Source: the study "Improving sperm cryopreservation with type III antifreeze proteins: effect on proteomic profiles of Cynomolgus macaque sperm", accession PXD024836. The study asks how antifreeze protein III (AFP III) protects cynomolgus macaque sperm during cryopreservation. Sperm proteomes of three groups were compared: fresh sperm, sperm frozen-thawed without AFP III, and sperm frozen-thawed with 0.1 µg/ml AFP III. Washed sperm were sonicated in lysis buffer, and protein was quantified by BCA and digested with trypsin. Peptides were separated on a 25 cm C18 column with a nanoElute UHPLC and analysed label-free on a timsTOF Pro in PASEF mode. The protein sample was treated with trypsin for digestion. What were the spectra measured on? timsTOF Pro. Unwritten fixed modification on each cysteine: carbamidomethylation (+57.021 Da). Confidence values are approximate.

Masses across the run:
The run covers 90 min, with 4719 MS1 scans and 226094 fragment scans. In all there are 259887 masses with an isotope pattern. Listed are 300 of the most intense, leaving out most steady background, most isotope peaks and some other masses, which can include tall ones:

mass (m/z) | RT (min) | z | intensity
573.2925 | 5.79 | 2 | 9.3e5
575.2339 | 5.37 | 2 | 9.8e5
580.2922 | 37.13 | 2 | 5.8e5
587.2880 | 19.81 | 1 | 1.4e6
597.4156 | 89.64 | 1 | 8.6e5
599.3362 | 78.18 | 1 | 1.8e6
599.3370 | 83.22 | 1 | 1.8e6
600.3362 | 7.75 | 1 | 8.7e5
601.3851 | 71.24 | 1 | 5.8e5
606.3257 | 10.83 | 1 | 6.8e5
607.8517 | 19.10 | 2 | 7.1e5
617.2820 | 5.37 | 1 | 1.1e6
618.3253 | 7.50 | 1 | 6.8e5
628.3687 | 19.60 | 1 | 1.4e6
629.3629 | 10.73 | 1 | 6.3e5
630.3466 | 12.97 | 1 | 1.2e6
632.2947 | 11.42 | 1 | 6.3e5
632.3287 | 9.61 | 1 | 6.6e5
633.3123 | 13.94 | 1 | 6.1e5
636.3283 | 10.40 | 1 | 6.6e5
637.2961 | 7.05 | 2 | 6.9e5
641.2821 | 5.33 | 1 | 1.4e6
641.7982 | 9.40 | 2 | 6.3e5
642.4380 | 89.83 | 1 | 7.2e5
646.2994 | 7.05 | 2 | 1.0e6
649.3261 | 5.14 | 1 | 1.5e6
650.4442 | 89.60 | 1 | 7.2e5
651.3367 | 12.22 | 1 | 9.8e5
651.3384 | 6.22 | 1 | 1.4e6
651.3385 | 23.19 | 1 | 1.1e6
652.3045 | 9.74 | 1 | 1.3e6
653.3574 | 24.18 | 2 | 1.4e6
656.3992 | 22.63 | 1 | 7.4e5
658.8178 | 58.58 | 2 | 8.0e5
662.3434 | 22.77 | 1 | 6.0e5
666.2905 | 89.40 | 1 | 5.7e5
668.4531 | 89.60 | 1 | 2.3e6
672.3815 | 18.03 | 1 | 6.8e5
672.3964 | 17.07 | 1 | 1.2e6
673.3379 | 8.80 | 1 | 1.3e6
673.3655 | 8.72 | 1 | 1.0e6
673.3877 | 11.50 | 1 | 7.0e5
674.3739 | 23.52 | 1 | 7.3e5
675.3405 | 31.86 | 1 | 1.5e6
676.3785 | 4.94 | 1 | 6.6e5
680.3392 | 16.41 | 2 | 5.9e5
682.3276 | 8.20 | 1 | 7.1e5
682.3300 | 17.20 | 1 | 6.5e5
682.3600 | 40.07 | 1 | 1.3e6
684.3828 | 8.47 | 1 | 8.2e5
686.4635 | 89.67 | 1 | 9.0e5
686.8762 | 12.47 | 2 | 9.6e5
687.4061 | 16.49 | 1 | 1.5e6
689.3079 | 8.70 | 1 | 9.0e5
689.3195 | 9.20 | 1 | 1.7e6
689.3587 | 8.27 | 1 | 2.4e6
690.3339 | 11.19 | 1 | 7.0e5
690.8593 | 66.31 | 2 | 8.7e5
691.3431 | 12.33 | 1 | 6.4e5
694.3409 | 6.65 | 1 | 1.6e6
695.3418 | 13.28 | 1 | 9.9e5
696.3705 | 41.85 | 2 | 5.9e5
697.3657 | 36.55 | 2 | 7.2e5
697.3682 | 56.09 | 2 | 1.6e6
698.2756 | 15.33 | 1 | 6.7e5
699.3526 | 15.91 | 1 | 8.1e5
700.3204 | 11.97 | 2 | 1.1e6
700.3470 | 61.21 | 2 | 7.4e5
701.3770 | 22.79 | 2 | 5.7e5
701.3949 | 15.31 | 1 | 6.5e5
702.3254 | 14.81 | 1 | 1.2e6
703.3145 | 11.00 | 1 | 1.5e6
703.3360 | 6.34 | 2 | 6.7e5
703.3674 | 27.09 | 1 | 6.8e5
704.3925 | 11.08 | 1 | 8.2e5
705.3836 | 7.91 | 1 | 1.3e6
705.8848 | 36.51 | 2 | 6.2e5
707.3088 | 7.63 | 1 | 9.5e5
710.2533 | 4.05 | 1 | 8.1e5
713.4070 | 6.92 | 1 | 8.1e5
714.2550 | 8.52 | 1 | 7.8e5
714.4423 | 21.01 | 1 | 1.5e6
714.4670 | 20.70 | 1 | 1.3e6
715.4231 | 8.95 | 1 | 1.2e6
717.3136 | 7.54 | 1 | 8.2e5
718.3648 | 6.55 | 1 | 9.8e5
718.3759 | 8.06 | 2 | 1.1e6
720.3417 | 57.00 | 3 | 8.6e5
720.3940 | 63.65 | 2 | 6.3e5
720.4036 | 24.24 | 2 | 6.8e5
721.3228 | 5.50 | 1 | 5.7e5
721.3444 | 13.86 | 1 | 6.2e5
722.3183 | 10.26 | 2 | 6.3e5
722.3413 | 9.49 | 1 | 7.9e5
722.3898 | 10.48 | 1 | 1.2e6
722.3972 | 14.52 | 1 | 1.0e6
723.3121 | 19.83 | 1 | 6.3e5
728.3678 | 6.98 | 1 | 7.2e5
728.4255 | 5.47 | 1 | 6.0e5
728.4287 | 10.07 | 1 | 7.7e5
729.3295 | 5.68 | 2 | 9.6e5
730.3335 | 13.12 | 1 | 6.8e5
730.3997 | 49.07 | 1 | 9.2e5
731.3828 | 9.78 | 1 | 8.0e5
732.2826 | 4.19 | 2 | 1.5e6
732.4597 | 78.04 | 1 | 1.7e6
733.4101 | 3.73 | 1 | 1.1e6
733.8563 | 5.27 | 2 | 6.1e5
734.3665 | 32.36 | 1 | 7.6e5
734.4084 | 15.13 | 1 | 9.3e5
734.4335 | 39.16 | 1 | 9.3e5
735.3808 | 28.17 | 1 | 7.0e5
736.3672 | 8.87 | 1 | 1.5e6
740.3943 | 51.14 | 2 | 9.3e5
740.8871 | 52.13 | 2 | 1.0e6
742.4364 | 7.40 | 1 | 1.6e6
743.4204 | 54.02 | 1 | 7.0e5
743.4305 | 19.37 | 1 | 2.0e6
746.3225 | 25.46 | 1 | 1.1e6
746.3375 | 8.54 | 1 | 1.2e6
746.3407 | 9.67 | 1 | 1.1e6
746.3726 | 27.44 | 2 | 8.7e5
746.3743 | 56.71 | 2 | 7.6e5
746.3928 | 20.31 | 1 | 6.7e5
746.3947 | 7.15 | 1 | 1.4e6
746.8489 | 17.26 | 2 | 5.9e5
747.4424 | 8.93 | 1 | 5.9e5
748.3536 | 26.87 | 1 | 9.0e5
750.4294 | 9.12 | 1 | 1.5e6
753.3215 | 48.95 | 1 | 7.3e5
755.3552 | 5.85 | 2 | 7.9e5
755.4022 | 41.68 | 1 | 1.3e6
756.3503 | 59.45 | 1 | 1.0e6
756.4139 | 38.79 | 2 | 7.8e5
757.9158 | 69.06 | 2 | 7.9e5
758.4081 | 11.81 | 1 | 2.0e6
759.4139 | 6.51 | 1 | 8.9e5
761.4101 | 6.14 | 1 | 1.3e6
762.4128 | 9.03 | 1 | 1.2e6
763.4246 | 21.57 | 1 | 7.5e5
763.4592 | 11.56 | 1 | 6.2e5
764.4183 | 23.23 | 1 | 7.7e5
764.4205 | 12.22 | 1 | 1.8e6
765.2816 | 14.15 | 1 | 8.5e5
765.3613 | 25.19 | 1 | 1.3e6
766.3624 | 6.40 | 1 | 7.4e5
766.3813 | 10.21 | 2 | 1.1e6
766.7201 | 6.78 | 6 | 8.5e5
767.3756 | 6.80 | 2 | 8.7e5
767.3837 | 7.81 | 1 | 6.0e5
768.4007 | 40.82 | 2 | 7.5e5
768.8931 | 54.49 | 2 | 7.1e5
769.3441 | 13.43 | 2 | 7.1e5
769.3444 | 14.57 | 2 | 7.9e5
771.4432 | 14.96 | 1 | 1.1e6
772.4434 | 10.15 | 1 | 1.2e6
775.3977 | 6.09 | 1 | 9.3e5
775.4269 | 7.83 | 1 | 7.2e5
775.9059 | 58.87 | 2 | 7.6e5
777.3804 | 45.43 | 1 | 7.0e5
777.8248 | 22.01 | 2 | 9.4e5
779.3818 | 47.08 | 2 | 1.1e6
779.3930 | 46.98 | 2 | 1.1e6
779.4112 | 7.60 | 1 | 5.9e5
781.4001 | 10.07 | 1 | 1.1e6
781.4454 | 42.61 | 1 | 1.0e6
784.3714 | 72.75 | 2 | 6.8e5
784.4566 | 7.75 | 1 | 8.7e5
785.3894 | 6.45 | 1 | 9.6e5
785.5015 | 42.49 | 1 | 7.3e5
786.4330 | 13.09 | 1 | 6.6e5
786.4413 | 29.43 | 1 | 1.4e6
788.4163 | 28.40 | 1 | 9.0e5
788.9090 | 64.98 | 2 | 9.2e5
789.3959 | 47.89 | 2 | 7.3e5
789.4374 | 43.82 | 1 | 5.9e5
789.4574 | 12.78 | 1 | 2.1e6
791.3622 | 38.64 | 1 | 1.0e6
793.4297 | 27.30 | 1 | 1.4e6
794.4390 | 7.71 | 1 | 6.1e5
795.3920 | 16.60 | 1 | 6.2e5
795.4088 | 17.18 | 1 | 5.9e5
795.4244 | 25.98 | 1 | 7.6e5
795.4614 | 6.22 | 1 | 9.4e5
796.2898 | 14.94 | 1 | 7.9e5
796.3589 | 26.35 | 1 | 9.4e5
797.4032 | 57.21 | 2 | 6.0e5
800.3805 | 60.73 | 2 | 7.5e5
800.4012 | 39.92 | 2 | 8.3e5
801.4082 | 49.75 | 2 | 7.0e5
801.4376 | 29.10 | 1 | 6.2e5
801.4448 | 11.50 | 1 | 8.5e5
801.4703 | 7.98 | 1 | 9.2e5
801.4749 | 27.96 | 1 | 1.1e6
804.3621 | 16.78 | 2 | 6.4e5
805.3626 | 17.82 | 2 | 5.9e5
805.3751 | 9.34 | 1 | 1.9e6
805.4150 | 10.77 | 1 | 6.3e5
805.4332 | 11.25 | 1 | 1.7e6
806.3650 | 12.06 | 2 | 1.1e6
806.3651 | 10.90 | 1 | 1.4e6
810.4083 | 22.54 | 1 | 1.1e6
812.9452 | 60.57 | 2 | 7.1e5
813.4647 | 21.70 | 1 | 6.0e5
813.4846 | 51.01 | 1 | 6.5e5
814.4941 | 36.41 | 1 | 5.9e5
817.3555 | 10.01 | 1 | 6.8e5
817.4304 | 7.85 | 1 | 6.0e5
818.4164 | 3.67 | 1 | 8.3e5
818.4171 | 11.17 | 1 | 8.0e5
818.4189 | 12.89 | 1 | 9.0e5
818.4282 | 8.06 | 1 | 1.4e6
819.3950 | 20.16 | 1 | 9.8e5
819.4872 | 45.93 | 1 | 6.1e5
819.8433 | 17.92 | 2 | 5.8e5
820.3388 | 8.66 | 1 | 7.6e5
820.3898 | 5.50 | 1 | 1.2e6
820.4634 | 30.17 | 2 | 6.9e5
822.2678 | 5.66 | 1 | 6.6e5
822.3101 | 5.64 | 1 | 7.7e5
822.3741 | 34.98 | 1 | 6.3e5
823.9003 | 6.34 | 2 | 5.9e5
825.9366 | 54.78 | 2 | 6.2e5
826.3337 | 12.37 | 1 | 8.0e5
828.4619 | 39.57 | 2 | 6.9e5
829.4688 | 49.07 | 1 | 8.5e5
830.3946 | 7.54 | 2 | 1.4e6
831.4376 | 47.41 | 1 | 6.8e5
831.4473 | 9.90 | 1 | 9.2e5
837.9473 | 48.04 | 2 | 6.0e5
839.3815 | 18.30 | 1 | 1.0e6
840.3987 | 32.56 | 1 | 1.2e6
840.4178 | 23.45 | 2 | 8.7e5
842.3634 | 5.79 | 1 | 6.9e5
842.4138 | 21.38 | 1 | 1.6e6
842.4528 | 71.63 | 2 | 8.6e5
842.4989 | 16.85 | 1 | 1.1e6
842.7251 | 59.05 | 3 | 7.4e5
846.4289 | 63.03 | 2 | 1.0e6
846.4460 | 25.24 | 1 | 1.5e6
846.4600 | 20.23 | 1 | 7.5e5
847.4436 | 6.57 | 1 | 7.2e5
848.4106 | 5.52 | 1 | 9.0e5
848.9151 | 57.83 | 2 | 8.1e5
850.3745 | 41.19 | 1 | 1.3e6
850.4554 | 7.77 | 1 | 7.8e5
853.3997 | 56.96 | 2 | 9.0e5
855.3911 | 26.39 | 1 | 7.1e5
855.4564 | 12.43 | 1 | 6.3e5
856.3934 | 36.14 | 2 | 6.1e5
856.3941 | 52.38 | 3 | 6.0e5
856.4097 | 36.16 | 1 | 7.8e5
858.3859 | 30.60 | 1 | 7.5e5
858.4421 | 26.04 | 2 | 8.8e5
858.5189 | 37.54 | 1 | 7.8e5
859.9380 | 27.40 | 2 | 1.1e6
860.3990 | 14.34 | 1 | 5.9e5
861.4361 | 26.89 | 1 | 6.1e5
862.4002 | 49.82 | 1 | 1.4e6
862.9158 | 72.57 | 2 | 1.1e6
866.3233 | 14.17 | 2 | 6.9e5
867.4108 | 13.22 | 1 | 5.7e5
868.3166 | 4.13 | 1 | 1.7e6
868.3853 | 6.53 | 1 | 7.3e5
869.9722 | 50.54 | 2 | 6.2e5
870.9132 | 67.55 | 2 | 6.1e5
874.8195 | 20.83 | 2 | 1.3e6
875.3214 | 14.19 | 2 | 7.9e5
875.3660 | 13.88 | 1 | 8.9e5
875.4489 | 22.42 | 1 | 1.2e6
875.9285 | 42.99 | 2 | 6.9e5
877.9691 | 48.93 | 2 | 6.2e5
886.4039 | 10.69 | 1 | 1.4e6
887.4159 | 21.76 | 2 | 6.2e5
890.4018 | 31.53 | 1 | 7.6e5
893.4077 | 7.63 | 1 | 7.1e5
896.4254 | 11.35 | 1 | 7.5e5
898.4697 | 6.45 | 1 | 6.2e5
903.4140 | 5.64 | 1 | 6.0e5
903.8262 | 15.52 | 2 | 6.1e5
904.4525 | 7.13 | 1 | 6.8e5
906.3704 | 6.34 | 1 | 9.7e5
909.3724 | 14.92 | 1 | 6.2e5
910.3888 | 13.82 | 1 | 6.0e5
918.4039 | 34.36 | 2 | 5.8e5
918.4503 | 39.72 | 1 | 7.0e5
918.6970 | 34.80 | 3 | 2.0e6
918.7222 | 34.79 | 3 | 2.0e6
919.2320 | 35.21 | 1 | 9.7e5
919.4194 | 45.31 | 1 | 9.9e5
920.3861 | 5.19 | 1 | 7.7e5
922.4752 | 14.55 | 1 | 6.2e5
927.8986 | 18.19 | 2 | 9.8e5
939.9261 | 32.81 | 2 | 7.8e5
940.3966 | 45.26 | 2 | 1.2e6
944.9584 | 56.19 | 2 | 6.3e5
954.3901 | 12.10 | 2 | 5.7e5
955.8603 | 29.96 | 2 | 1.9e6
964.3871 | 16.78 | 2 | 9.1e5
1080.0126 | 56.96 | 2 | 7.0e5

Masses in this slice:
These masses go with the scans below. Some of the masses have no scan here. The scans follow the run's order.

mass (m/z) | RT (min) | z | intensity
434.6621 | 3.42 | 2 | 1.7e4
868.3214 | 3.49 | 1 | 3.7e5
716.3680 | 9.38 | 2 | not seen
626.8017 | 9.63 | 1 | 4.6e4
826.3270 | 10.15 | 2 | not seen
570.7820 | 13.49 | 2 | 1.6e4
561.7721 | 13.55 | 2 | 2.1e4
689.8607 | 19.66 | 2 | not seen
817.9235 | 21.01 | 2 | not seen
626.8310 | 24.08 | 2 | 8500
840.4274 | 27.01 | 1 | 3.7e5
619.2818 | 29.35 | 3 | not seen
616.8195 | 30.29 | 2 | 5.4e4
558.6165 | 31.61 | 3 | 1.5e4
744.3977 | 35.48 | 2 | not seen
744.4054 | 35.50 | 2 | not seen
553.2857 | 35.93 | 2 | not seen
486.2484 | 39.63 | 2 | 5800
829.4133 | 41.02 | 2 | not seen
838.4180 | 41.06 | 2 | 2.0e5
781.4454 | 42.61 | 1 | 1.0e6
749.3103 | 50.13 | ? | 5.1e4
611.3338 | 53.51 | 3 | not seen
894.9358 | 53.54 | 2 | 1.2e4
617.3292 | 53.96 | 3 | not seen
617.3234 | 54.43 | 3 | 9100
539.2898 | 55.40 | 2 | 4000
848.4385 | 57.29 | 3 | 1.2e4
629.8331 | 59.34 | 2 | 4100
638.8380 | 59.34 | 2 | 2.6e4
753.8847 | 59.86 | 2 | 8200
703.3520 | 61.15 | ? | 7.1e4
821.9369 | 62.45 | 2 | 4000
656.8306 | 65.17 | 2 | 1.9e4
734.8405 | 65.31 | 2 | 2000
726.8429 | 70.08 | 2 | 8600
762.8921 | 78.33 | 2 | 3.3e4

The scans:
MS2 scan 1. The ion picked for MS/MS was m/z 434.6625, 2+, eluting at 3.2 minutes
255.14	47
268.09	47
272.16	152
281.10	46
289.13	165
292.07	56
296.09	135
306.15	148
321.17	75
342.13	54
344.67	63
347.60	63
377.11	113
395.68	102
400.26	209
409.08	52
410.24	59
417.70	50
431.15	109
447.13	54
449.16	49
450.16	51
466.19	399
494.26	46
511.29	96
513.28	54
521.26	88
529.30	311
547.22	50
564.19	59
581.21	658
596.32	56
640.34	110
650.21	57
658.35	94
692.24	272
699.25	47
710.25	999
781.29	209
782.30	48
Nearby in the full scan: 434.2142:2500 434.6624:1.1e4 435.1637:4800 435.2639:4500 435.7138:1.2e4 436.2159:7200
Suggested sequence: SAEDCMR (85%)
Peak identities: y5+ = 710.25 | y4+ = 581.21 | y3+ = 466.19 | y5-H2O+ = 692.24 | y6+ = 781.29 | y2-NH3+ = 289.13 | y4-NH3+ = 564.19 | y3-NH3+ = 449.16

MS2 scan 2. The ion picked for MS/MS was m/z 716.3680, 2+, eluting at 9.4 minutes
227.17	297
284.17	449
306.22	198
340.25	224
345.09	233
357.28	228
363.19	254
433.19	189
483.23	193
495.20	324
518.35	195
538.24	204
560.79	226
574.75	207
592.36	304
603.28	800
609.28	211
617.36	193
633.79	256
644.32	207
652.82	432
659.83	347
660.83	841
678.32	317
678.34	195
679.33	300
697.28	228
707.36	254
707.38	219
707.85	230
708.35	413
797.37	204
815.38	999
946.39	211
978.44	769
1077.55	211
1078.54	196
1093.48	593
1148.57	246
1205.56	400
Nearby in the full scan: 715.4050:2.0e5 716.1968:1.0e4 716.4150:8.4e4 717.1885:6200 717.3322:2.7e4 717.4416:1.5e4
Suggested sequence: LLLNYHDAHAHK (99%)
Peak identities: y7+ = 815.38 | y10++ = 603.28 | y8+ = 978.44 | y2+ = 284.17 | y10+ = 1205.56 | y11++ = 659.83 | y6+ = 678.32 | b2+ = 227.17 | prec-H2O++ = 707.36 | b10+ = 1148.57 | prec-NH3++ = 707.85 | b3+ = 340.25 | b9+ = 1077.55 | y9-NH3++ = 538.24 | y7-H2O+ = 797.37 | b5+ = 617.36

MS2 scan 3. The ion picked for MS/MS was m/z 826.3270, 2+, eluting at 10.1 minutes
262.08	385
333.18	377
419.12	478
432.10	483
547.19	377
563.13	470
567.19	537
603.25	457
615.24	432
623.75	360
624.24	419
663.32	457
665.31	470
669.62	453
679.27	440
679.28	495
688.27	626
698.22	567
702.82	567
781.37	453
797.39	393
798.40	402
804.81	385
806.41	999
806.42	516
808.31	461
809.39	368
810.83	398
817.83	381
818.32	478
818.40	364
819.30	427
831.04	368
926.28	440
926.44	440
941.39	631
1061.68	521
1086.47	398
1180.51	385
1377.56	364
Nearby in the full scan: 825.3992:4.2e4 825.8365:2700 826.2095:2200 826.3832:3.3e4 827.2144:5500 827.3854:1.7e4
Suggested sequence: FEECCEAQQHWK (90%)
Peak identities: y10++ = 688.27 | y10-H2O++ = 679.28 | b7+ = 926.28 | y7+ = 926.44 | y9-NH3++ = 615.24 | y6+ isotope = 798.40 | y8+ = 1086.47 | y6+ = 797.39 | y2+ = 333.18 | y9++ = 623.75

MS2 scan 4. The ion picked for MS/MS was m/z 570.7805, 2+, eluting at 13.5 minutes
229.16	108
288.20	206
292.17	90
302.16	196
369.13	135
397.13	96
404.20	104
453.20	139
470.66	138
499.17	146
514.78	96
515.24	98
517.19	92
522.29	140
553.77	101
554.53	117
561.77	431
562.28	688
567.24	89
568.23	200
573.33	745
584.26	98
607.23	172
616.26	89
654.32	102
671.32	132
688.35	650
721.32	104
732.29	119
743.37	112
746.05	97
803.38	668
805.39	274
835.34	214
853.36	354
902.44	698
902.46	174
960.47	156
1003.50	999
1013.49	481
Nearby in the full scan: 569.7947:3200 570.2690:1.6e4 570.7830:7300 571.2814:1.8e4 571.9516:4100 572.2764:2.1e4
Suggested sequence: HTVDDGLDIR (99%)
Peak identities: y9+ = 1003.50 | y5+ = 573.33 | y8+ = 902.44 | y7+ = 803.38 | y6+ = 688.35 | prec-H2O++ = 561.77 | b8+ = 853.36 | b8-H2O+ = 835.34 | y2+ = 288.20 | b5+ = 568.23 | b4+ = 453.20 | y6-NH3+ = 671.32

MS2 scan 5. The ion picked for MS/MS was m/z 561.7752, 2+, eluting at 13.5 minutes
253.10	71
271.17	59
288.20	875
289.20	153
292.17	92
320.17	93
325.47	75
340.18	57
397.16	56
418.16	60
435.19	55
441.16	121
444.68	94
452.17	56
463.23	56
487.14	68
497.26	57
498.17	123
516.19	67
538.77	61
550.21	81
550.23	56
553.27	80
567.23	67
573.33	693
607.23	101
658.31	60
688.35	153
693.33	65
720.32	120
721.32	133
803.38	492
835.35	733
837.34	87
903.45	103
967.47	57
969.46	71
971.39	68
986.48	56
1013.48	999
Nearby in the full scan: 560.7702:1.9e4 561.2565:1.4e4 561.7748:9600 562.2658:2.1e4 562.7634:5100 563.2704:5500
Against scan 4, the neutral mass is about 18.01 Da lighter. Shared peaks include that scan's y2+, y5+, y6+ and y7+. Moved by the same mass: scan 4's b4+ to 435.19, b5+ to 550.23, b8+ to 835.35.
Suggested sequence: HT[-18.0106]VDDGLDIR (85%)
Peak identities: y2+ = 288.20 | b8+ = 835.35 | y5+ = 573.33 | y7+ = 803.38 | y6+ = 688.35 | b7+ = 720.32 | b6+ = 607.23 | b3+ = 320.17 | a3+ = 292.17 | prec-NH3++ = 553.27 | y2-NH3+ = 271.17 | y9-H2O+ = 967.47 | b5+ = 550.23 | b4+ = 435.19

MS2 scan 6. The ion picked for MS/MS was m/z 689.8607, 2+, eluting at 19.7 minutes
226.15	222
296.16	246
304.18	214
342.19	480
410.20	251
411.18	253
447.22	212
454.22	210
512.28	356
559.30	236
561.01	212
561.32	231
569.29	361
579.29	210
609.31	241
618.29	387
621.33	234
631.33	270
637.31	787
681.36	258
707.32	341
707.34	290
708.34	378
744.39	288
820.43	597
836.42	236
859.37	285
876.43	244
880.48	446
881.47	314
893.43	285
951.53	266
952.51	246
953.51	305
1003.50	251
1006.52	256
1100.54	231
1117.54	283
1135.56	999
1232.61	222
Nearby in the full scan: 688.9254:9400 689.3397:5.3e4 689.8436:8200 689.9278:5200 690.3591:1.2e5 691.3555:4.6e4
Suggested sequence: EINAAHAILSDPK (99%)
Peak identities: b11+ = 1135.56 | b8+ = 820.43 | y8+ = 880.48 | b6-H2O+ = 618.29 | b7+ = 707.34 | b11-H2O+ = 1117.54 | y9+ = 951.53 | prec-NH3++ = 681.36 | b4-NH3+ = 411.18 | b4-H2O+ = 410.20 | b10-NH3+ = 1003.50 | y5+ = 559.30 | b12+ = 1232.61

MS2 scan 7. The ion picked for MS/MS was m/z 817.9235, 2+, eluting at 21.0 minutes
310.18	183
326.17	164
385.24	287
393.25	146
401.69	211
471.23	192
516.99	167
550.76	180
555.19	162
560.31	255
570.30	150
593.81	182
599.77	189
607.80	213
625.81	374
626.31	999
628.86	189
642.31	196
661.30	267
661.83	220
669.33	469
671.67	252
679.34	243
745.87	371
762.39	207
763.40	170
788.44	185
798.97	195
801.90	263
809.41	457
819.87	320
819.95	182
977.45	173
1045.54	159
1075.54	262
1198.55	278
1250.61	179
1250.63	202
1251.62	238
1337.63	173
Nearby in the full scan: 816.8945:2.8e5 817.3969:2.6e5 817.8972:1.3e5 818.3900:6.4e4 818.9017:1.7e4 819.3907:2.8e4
Suggested sequence: IALSPNNHEVHIYK (60%)
Peak identities: y11++ = 669.33 | prec-NH3++ = 809.41 | y10++ = 625.81 | b4+ = 385.24 | b10+ = 1075.54 | y4+ = 560.31 | y10+ = 1250.63 | y6+ = 788.44 | y2+ = 310.18 | y11+ = 1337.63

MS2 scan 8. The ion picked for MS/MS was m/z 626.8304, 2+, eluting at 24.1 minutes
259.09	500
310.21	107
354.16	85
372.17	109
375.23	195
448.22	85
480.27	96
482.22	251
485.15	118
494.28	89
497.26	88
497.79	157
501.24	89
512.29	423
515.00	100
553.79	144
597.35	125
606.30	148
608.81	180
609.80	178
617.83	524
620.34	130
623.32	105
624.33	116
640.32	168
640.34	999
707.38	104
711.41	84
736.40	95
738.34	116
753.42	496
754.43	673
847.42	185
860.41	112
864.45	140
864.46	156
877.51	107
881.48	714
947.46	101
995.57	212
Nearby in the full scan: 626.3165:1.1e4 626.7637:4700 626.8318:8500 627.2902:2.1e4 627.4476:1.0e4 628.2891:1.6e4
Suggested sequence: EELQLQHSLR (99%)
Peak identities: y5+ = 640.34 | y7+ = 881.48 | prec-H2O++ = 617.83 | b2+ = 259.09 | y6+ = 753.42 | y4+ = 512.29 | b4-H2O+ = 482.22 | y3+ = 375.23 | y8++ = 497.79 | y7-NH3+ = 864.46 | y9-NH3++ = 553.79 | b7-H2O+ = 860.41 | b3+ = 372.17 | y5-NH3+ = 623.32 | b8-H2O+ = 947.46 | y6-NH3+ = 736.40 | y4-H2O+ = 494.28 | b3-H2O+ = 354.16

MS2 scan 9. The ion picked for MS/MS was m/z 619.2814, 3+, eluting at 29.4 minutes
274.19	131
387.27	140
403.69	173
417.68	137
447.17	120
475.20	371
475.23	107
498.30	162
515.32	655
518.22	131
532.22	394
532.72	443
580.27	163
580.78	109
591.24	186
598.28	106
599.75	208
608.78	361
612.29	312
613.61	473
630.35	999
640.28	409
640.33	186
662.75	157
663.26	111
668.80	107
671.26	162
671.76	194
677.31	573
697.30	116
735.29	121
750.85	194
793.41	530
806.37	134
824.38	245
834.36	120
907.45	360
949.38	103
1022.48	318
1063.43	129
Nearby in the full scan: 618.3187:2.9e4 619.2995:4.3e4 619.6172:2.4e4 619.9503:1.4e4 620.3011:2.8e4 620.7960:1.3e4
Suggested sequence: [-18.0106]-EPFFHGHDNYDQLVR (75%)
Peak identities: y5+ = 630.35 | y4+ = 515.32 | y11++ = 677.31 | y6+ = 793.41 | prec-NH3+++ = 613.61 | b9++ isotope = 532.72 | b5+ = 640.28 | b9++ = 532.22 | b8++ = 475.20 | y10++ = 608.78 | y7+ = 907.45 | y8+ = 1022.48 | a5+ = 612.29 | y13++ = 824.38 | b11++ isotope = 671.76 | y12++ = 750.85 | y9++ = 580.27 | y4-NH3+ = 498.30 | b11++ = 671.26 | b11-NH3++ = 662.75 | y3+ = 387.27 | b7++ = 417.68 | a7+ = 806.37 | y2+ = 274.19 | b9+ = 1063.43 | b12++ = 735.29 | internal HGHD = 447.17 | b7+ = 834.36 | b6+ = 697.30 | y11-NH3++ = 668.80 | b8+ = 949.38

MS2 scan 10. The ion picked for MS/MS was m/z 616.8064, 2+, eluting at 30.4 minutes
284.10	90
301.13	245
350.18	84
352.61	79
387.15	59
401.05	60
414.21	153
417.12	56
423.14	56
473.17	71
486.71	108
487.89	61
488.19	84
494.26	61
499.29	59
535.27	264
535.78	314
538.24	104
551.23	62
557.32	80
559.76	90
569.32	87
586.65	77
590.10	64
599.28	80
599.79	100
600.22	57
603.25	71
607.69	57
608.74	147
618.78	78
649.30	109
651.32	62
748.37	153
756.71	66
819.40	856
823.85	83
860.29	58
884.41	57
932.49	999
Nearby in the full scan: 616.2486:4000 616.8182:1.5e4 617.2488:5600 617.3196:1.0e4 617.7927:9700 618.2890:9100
Suggested sequence: YHIAVQNMTR (99%)
Peak identities: y8+ = 932.49 | y7+ = 819.40 | y9++ isotope = 535.78 | y9++ = 535.27 | b2+ = 301.13 | b3+ = 414.21 | y6+ = 748.37 | y5+ = 649.30

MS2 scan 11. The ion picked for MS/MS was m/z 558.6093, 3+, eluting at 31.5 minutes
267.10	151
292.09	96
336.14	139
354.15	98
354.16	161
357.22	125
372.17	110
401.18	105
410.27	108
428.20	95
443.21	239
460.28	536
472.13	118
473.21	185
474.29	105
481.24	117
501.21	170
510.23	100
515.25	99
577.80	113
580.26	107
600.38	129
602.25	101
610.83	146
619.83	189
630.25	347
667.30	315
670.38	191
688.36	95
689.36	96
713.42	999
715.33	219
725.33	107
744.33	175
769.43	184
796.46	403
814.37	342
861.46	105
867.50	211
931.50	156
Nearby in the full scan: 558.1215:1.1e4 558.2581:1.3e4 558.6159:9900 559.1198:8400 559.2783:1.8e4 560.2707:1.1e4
Suggested sequence: FSHEEIAM[+15.9949]AT[-18.0106]VTALR (85%)
Peak identities: y7+ = 713.42 | y4+ = 460.28 | y8-CH4SO+ = 796.46 | b5+ = 630.25 | b7+ = 814.37 | y9-CH4SO+ = 867.50 | a4+ = 473.21 | b4+ = 501.21 | b3-H2O+ = 354.16 | y9+ = 931.50 | y7++ = 357.22 | b3+ = 372.17 | b6-H2O+ = 725.33 | internal M[+15.9949]AT[-18.0106]V = 401.18 | a5+ = 602.25

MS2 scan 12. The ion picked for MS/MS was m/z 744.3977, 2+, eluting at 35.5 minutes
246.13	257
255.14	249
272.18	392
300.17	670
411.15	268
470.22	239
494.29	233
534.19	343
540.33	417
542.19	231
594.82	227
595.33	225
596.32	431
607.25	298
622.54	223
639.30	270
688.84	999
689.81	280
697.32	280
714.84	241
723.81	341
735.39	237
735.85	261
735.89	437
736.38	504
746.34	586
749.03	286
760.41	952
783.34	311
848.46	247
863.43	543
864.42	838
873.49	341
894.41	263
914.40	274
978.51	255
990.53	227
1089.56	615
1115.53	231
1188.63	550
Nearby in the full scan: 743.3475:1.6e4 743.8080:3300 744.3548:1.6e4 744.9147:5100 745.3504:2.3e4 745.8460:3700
Suggested sequence: WLVTDIEGADLKK (60%)
Peak identities: y7+ = 760.41 | b2+ = 300.17 | y10+ = 1089.56 | y11+ = 1188.63 | prec-NH3++ = 735.89 | a2+ = 272.18 | y8+ = 873.49 | prec-H2O++ = 735.39 | y11++ = 594.82

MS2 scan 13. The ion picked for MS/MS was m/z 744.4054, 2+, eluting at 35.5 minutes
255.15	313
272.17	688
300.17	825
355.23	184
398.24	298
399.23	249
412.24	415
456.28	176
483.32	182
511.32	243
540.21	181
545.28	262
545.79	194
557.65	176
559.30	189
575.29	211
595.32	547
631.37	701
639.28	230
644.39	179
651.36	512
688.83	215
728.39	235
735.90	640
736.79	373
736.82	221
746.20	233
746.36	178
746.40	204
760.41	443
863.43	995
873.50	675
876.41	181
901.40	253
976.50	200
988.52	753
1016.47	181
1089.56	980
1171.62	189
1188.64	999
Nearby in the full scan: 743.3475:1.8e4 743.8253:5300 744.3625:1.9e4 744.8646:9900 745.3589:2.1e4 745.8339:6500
Suggested sequence: WLVTDIEGADLKK (99%)
Peak identities: y11+ = 1188.64 | y10+ = 1089.56 | b2+ = 300.17 | y9+ = 988.52 | y6+ = 631.37 | a2+ = 272.17 | y8+ = 873.50 | prec-NH3++ = 735.90 | y12++ = 651.36 | y7+ = 760.41 | y10++ = 545.28 | b3+ = 399.23 | b6+ = 728.39 | y11-NH3+ = 1171.62

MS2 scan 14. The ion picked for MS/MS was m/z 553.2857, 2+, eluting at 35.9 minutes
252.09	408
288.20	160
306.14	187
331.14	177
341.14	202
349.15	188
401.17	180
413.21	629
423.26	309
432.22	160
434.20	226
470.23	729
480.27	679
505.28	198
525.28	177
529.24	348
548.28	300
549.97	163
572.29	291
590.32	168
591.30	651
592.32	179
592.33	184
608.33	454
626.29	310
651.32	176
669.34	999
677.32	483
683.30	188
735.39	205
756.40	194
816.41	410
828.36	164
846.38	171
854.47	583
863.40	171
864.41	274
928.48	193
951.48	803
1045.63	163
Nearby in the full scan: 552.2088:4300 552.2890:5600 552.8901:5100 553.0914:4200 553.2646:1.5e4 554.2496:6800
Suggested sequence: GPN[-17.0265]VFQGYLK (75%)
Peak identities: y8+ = 951.48 | y4+ = 480.27 | y5-NH3+ = 591.30 | y7+ = 854.47 | y5+ = 608.33 | b3+ = 252.09 | b6+ = 626.29 | y3+ = 423.26 | internal QGY = 349.15 | b7+ = 683.30 | b8-H2O+ = 828.36 | internal VFQG = 432.22

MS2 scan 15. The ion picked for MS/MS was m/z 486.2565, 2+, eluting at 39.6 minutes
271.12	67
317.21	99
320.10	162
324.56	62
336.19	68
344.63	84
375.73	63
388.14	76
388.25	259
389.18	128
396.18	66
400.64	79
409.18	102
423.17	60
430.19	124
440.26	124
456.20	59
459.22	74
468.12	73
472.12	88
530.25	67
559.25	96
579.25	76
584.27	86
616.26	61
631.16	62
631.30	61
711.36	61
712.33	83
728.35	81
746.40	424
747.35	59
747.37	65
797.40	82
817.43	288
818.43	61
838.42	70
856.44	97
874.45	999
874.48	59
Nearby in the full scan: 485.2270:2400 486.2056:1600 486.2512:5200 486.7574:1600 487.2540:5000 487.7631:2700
Suggested sequence: PGAGSDVAGIK (99%)
Peak identities: y10+ = 874.45 | y8+ = 746.40 | y9+ = 817.43 | y4+ = 388.25 | y3+ = 317.21 | y10-H2O+ = 856.44 | y7-H2O++ = 336.19

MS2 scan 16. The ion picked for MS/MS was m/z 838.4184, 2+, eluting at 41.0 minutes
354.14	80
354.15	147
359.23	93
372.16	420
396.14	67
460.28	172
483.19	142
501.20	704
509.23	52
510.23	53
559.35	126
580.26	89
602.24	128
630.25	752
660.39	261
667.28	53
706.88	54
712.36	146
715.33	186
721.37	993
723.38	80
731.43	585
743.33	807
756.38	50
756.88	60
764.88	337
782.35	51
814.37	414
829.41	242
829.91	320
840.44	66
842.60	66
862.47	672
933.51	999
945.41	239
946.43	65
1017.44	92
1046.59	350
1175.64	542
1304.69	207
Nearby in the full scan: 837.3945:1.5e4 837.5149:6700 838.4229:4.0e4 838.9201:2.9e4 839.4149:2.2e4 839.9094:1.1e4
Compared with scan 11, this peptide measures about 2.02 Da heavier. Shared peaks include scan 11's b3+, b4+, b5+, b7+ and y4+. Shifted by that mass: scan 11's y9+ to 933.51.
Suggested sequence: FSHEEIAMATVTALR (99%)
Peak identities: y9+ = 933.51 | y13++ = 721.37 | b6+ = 743.33 | b5+ = 630.25 | b4+ = 501.20 | y8+ = 862.47 | y7+ = 731.43 | y11+ = 1175.64 | b3+ = 372.16 | b7+ = 814.37 | y10+ = 1046.59 | y14++ = 764.88 | prec-NH3++ = 829.91 | y6+ = 660.39 | prec-H2O++ = 829.41 | b8+ = 945.41 | a6+ = 715.33 | y4+ = 460.28 | b3-H2O+ = 354.15 | y13-H2O++ = 712.36 | b4-H2O+ = 483.19 | y5+ = 559.35 | internal SHE = 354.14

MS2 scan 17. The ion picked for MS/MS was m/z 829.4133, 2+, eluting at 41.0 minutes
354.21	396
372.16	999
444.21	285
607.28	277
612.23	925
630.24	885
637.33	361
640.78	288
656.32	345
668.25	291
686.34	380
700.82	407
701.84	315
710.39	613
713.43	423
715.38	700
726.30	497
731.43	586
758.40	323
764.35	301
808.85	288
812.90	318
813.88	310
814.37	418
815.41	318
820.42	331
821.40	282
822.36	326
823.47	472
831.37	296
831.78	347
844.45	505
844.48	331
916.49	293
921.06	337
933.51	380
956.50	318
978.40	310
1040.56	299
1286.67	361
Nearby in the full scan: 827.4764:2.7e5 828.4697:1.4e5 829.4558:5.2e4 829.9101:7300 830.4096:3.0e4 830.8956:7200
Suggested sequence: FSHEEIAMAT[-18.0106]VTALR (20%) or FSHEEIAMATVT[-18.0106]ALR (20%)
Positional isomers that this scan does not fully resolve.
Peak identities, taking the likeliest candidate: b3+ = 372.16 | b5-H2O+ = 612.23 | y7+ = 713.43 | b7+ = 814.37 | y12+ = 1286.67 | prec-H2O++ = 820.42

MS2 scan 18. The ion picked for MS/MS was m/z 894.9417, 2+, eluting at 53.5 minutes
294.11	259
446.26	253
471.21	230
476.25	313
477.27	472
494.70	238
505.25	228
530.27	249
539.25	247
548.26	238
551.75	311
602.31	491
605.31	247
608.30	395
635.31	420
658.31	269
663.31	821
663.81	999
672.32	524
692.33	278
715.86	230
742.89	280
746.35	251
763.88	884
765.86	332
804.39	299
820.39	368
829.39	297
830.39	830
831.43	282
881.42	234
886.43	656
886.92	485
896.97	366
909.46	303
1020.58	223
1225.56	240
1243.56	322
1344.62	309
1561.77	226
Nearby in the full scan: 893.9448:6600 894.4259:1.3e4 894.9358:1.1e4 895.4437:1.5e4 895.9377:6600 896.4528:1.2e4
Suggested sequence: LQPHEFQGGTFTISNL (65%)
Peak identities: b12-NH3++ = 663.81 | b14-NH3++ = 763.88 | b12-H2O++ = 663.31 | prec-NH3++ = 886.43 | b12++ = 672.32 | b15-H2O++ = 820.39 | y14-NH3++ = 765.86 | b4+ = 476.25 | y9+ = 909.46 | b15++ = 829.39 | y4+ = 446.26 | y5-NH3+ = 530.27 | b10-H2O++ = 539.25 | b5+ = 605.31 | b11-NH3+ = 1225.56 | b10++ = 548.26

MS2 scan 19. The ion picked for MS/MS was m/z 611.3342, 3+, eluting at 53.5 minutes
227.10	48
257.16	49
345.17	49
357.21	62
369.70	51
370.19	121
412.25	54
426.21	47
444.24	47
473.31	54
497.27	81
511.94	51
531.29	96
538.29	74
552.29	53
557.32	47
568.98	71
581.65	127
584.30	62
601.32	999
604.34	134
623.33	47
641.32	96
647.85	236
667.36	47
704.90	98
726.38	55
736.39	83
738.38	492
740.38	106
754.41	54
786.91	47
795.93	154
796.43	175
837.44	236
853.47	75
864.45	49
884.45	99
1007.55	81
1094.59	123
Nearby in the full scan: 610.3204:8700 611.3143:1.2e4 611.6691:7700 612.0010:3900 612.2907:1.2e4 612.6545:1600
Suggested sequence: AGLGS[-18.0106]GLSLSGIVHPELSR (20%) or AGLGS[-18.0106]GLSLSGLVHPELSR (20%)
The I/L forms fit the peaks equally well.
Peak identities, taking the likeliest candidate: y5+ = 601.32 | y6+ = 738.38 | y12++ = 647.85 | y7+ = 837.44 | y16++ isotope = 796.43 | y16++ = 795.93 | y11++ = 604.34 | y10+ = 1094.59 | y9+ = 1007.55 | b7+ = 538.29 | y5-NH3+ = 584.30 | internal SGIV = 357.21 | y6++ = 369.70 | b11-H2O+ = 864.45 | y16-H2O++ = 786.91

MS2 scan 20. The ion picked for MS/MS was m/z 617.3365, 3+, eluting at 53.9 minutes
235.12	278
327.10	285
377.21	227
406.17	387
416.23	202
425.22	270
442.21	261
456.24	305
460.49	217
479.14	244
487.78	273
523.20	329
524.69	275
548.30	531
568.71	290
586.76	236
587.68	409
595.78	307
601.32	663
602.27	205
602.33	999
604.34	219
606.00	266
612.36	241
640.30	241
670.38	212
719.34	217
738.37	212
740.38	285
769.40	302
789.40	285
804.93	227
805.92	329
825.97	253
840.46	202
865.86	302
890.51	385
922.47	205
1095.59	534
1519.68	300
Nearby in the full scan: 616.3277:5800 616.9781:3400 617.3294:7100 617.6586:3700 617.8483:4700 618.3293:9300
Suggested sequence: AGLGSGLSLSGIVHPELSR (30%) or AGLGSGLSLSGLVHPELSR (30%)
The I/L forms fit the peaks equally well.
Peak identities, taking the likeliest candidate: y5+ = 601.32 | b6-H2O+ = 425.22 | y16++ = 804.93 | y11++ = 604.34

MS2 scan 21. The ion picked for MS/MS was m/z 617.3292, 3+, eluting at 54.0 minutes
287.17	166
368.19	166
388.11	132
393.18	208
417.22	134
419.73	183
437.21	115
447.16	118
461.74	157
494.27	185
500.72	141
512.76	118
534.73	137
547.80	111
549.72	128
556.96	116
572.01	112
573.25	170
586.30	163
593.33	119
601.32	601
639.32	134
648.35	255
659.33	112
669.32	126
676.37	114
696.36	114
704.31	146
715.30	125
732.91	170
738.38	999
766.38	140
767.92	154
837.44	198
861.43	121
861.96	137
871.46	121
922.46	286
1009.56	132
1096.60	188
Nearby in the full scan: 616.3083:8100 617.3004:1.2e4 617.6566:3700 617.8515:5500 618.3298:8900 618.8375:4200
Suggested sequence: AGLGSGLSLSGIVHPELSR (45%) or AGLGSGLSLSGLVHPELSR (45%)
The I/L forms fit the peaks equally well.
Peak identities, taking the likeliest candidate: y6+ = 738.38 | y5+ = 601.32 | y7+ = 837.44 | b5-H2O+ = 368.19 | y10++ = 547.80

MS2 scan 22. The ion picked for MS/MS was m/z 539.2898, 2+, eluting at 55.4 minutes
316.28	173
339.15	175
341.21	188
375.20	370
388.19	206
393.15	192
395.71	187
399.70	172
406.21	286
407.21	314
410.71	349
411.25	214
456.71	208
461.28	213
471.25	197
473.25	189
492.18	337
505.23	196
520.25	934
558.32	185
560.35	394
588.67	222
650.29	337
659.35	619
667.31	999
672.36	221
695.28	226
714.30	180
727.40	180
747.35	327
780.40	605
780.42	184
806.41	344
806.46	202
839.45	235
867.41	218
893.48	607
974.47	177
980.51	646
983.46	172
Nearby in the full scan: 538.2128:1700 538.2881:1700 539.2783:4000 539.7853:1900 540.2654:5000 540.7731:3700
Suggested sequence: PSLLFNMQK (99%)
Peak identities: y5+ = 667.31 | y4+ = 520.25 | y8+ = 980.51 | y7+ = 893.48 | y6+ = 780.40 | internal LFN = 375.20 | y5-NH3+ = 650.29 | y3+ = 406.21 | b6+ = 672.36 | b4+ = 411.25 | internal FNM = 393.15 | b5+ = 558.32

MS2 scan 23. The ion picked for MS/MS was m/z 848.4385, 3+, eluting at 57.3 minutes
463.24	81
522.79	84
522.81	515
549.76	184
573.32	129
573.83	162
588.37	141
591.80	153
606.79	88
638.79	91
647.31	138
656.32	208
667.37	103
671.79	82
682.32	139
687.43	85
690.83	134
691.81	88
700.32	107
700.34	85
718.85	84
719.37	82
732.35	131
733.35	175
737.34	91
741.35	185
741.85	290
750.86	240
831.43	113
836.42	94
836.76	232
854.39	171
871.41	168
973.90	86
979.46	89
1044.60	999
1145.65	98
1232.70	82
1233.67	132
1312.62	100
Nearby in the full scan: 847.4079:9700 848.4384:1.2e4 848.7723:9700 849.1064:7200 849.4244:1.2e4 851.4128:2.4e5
Suggested sequence: QKVEEQEPELTSTPNFVVEVIK (60%)
Peak identities: y9+ = 1044.60 | y9++ = 522.81 | b13-NH3++ = 741.85 | b11++ = 656.32 | b13-H2O++ = 741.35 | b7-NH3+ = 854.39 | b7+ = 871.41 | b11-H2O++ = 647.31 | b12-H2O++ = 690.83 | y10++ = 573.32 | y12++ = 667.37 | y10+ = 1145.65 | y11+ = 1232.70

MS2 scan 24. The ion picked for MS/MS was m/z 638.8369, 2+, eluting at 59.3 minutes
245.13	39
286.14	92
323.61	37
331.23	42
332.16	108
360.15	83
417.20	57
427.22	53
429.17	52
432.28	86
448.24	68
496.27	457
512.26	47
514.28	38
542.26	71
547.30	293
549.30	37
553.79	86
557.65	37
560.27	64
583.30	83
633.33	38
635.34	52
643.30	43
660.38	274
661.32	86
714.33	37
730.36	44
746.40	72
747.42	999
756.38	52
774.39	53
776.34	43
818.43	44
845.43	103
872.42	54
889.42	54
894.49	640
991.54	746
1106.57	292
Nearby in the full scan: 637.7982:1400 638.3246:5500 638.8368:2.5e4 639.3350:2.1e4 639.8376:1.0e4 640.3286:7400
Suggested sequence: GIDPFSLDTLAK (99%)
Peak identities: y7+ = 747.42 | y9+ = 991.54 | y8+ = 894.49 | y9++ = 496.27 | y5+ = 547.30 | y10+ = 1106.57 | y6+ = 660.38 | internal PFS = 332.16 | b3+ = 286.14 | y10++ = 553.79 | internal PFSLDT = 661.32 | y4+ = 432.28 | internal DPF = 360.15 | internal PFSLD = 560.27 | internal SLDT = 417.20 | b7+ = 730.36 | internal PF = 245.13

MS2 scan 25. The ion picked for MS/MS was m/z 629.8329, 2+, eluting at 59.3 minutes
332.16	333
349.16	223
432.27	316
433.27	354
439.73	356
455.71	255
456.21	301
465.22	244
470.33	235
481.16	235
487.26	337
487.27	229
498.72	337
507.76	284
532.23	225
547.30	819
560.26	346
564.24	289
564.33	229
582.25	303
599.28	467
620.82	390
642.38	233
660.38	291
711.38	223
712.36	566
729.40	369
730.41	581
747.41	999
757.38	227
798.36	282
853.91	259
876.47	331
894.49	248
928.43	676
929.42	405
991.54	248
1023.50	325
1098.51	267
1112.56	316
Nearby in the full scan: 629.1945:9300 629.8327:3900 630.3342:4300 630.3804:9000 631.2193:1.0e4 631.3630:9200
Against scan 24, the neutral mass is about 18.01 Da lighter. The peaks in common include that scan's y4+, y5+, y6+, y7+, y8+ and y9+. Shifted by that mass: that scan's b7+ to 712.36.
Suggested sequence: GID[-18.0106]PFSLDTLAK (75%) or GIDPFS[-18.0106]LDTLAK (10%)
Positional isomers that this scan does not fully resolve.
Peak identities, taking the likeliest candidate: y7+ = 747.41 | y5+ = 547.30 | b9+ = 928.43 | b7+ = 712.36 | b6+ = 599.28 | prec-H2O++ = 620.82 | y7-H2O+ = 729.40 | internal PFS = 332.16 | y8-H2O+ = 876.47 | b10-H2O+ = 1023.50 | y4+ = 432.27 | b11+ = 1112.56 | y6+ = 660.38 | y8+ = 894.49 | y9+ = 991.54 | y6-H2O+ = 642.38 | y9-H2O++ = 487.27

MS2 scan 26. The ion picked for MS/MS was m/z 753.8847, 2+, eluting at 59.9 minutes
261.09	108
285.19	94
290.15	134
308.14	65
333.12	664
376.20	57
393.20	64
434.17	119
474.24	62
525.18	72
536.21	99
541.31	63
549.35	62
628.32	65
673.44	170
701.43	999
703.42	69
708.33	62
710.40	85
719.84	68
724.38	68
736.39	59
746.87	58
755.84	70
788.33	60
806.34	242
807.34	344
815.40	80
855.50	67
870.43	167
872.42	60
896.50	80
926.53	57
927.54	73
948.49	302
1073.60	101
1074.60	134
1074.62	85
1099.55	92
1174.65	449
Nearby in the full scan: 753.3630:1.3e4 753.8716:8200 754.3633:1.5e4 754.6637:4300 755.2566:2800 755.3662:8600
Suggested sequence: KGVLFGVPGAFTPGC (90%)
Peak identities: b7+ = 701.43 | y3+ = 333.12 | b12+ = 1174.65 | y8+ = 806.34 | a7+ = 673.44 | b11+ isotope = 1074.60 | y4+ = 434.17 | b11+ = 1073.60 | b3+ = 285.19 | b9+ = 855.50 | y8-H2O+ = 788.33 | b10+ = 926.53

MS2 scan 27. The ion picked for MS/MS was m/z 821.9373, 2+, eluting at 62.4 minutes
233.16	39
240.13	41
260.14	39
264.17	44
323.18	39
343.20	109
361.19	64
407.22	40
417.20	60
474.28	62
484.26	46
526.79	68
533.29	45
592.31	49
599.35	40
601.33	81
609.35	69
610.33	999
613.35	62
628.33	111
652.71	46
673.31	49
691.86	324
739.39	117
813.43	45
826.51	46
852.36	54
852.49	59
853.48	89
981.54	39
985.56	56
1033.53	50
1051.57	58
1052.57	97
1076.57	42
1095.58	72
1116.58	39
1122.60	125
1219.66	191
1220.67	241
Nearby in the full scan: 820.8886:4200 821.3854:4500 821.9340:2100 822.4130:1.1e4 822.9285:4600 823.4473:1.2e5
Suggested sequence: FLYPAAQLQHLWR (99%)
Peak identities: y10++ = 610.33 | y11++ = 691.86 | y10+ isotope = 1220.67 | y10+ = 1219.66 | y9+ = 1122.60 | y5+ = 739.39 | y3+ = 474.28 | y8+ = 1051.57 | b5+ = 592.31 | a2+ = 233.16

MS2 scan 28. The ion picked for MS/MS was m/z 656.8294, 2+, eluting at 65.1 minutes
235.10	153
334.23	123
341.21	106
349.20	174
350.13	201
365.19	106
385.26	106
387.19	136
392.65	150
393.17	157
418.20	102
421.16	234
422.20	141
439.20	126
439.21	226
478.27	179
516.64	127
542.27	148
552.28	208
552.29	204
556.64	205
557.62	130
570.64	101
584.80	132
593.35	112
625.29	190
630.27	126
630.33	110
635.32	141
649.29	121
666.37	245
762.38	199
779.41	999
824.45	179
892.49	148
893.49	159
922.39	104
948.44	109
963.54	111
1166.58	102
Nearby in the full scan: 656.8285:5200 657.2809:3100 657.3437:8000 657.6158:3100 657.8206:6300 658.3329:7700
Suggested sequence: FSDAINLIHPW (99%)
Peak identities: y6+ = 779.41 | b4+ = 421.16 | y3+ = 439.21 | y4+ = 552.29 | b3+ = 350.13 | y6-NH3+ = 762.38 | internal NLIH = 478.27 | y7+ isotope = 893.49 | a4+ = 393.17 | b2+ = 235.10 | y7+ = 892.49 | b6-H2O+ = 630.27 | y8+ = 963.54 | internal INL = 341.21

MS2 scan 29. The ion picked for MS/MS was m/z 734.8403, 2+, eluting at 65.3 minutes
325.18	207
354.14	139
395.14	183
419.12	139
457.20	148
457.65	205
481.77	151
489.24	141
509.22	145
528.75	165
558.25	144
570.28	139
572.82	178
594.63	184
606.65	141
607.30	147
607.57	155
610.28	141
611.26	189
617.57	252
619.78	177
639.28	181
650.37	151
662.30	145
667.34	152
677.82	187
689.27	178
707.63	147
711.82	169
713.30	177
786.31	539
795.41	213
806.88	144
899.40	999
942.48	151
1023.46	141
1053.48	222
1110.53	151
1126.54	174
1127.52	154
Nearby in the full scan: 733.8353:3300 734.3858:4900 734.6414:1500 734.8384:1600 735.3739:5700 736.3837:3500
Suggested sequence: DVQNILM[+15.9949]YWDR (99%)
Peak identities: y6+ = 899.40 | y5+ = 786.31 | y4+ = 639.28 | y8+ = 1126.54 | b4+ = 457.20 | b5+ = 570.28

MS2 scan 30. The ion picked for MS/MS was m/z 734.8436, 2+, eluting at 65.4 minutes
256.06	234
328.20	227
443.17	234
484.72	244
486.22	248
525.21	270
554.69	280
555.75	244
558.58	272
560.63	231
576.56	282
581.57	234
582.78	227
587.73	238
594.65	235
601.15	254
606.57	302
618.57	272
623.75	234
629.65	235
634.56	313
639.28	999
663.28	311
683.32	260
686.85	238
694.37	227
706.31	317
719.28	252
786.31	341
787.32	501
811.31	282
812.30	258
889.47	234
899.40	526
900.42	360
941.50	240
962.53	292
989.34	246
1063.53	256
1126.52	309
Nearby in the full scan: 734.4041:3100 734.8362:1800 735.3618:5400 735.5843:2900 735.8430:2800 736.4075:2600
Same precursor as scan 29 and at about the same time. Shared peaks include that scan's y4+, y5+, y6+ and y8+.
Suggested sequence: DVQNILM[+15.9949]YWDR (90%)
Peak identities: y4+ = 639.28 | y6+ = 899.40 | y5+ = 786.31 | y8+ = 1126.52

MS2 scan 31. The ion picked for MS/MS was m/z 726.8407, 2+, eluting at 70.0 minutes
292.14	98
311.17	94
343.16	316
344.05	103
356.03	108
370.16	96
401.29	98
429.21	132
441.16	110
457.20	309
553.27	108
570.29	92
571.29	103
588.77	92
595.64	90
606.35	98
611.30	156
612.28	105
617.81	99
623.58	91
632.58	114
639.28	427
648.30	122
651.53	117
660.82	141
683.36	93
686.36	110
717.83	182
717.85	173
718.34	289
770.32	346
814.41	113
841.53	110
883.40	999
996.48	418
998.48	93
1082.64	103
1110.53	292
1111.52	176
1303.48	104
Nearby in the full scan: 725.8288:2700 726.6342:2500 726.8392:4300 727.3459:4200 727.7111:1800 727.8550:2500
Against scan 29, this peptide measures about 16.00 Da lighter. The peaks in common include that scan's b4+, b5+ and y4+. Moved by the same mass: that scan's y5+ to 770.32, y6+ to 883.40, y8+ to 1110.53.
Suggested sequence: DVQNILMYWDR (99%)
Peak identities: y6+ = 883.40 | y4+ = 639.28 | y7+ = 996.48 | y5+ = 770.32 | b3+ = 343.16 | b4+ = 457.20 | y8+ = 1110.53 | prec-H2O++ isotope = 718.34 | prec-H2O++ = 717.85 | y10-NH3++ = 660.82 | b7+ = 814.41 | b6+ = 683.36 | b5+ = 570.29

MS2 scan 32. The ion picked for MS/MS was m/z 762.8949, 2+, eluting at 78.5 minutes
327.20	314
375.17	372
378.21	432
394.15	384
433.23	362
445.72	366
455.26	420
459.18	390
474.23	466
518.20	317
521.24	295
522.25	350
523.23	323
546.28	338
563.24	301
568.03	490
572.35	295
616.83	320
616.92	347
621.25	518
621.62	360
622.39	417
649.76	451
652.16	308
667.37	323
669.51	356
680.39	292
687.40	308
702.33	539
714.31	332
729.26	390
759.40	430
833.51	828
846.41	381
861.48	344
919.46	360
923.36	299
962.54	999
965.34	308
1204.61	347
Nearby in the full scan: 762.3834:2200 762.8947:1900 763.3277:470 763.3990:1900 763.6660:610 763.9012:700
Suggested sequence: ATENFEEFLAILK (60%)
Peak identities: y8+ = 962.54 | y7+ = 833.51 | b5+ = 563.24

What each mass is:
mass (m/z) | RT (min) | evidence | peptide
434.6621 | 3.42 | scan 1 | SAEDCMR
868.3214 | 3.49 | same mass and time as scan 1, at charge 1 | SAEDCMR
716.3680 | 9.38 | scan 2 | LLLNYHDAHAHK
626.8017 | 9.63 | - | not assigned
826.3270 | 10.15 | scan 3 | FEECCEAQQHWK
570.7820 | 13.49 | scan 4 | HTVDDGLDIR
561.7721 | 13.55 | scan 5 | HT[-18.0106]VDDGLDIR
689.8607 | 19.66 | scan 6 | EINAAHAILSDPK
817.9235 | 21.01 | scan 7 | IALSPNNHEVHIYK (uncertain)
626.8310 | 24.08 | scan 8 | EELQLQHSLR
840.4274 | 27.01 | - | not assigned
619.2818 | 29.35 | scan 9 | [-18.0106]-EPFFHGHDNYDQLVR (uncertain)
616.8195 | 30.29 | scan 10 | YHIAVQNMTR
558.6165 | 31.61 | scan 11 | FSHEEIAM[+15.9949]AT[-18.0106]VTALR
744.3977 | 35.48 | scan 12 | WLVTDIEGADLKK (uncertain)
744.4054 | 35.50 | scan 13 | WLVTDIEGADLKK
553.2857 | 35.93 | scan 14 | GPN[-17.0265]VFQGYLK (uncertain)
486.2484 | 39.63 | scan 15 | PGAGSDVAGIK
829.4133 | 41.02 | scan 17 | FSHEEIAMAT[-18.0106]VTALR (only a guess)
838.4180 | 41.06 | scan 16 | FSHEEIAMATVTALR
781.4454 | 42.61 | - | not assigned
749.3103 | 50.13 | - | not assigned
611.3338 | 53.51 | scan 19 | AGLGS[-18.0106]GLSLSGIVHPELSR (only a guess)
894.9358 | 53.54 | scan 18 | LQPHEFQGGTFTISNL (uncertain)
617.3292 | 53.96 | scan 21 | AGLGSGLSLSGIVHPELSR (I or L uncertain)
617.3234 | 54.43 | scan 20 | AGLGSGLSLSGIVHPELSR (only a guess)
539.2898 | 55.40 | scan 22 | PSLLFNMQK
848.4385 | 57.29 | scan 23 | QKVEEQEPELTSTPNFVVEVIK (uncertain)
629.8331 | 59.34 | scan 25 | GID[-18.0106]PFSLDTLAK (site uncertain)
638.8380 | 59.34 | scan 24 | GIDPFSLDTLAK
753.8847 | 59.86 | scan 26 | KGVLFGVPGAFTPGC
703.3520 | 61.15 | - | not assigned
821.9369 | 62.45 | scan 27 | FLYPAAQLQHLWR
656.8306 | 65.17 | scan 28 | FSDAINLIHPW
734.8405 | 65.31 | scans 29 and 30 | DVQNILM[+15.9949]YWDR
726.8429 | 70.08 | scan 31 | DVQNILMYWDR
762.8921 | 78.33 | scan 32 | ATENFEEFLAILK (uncertain)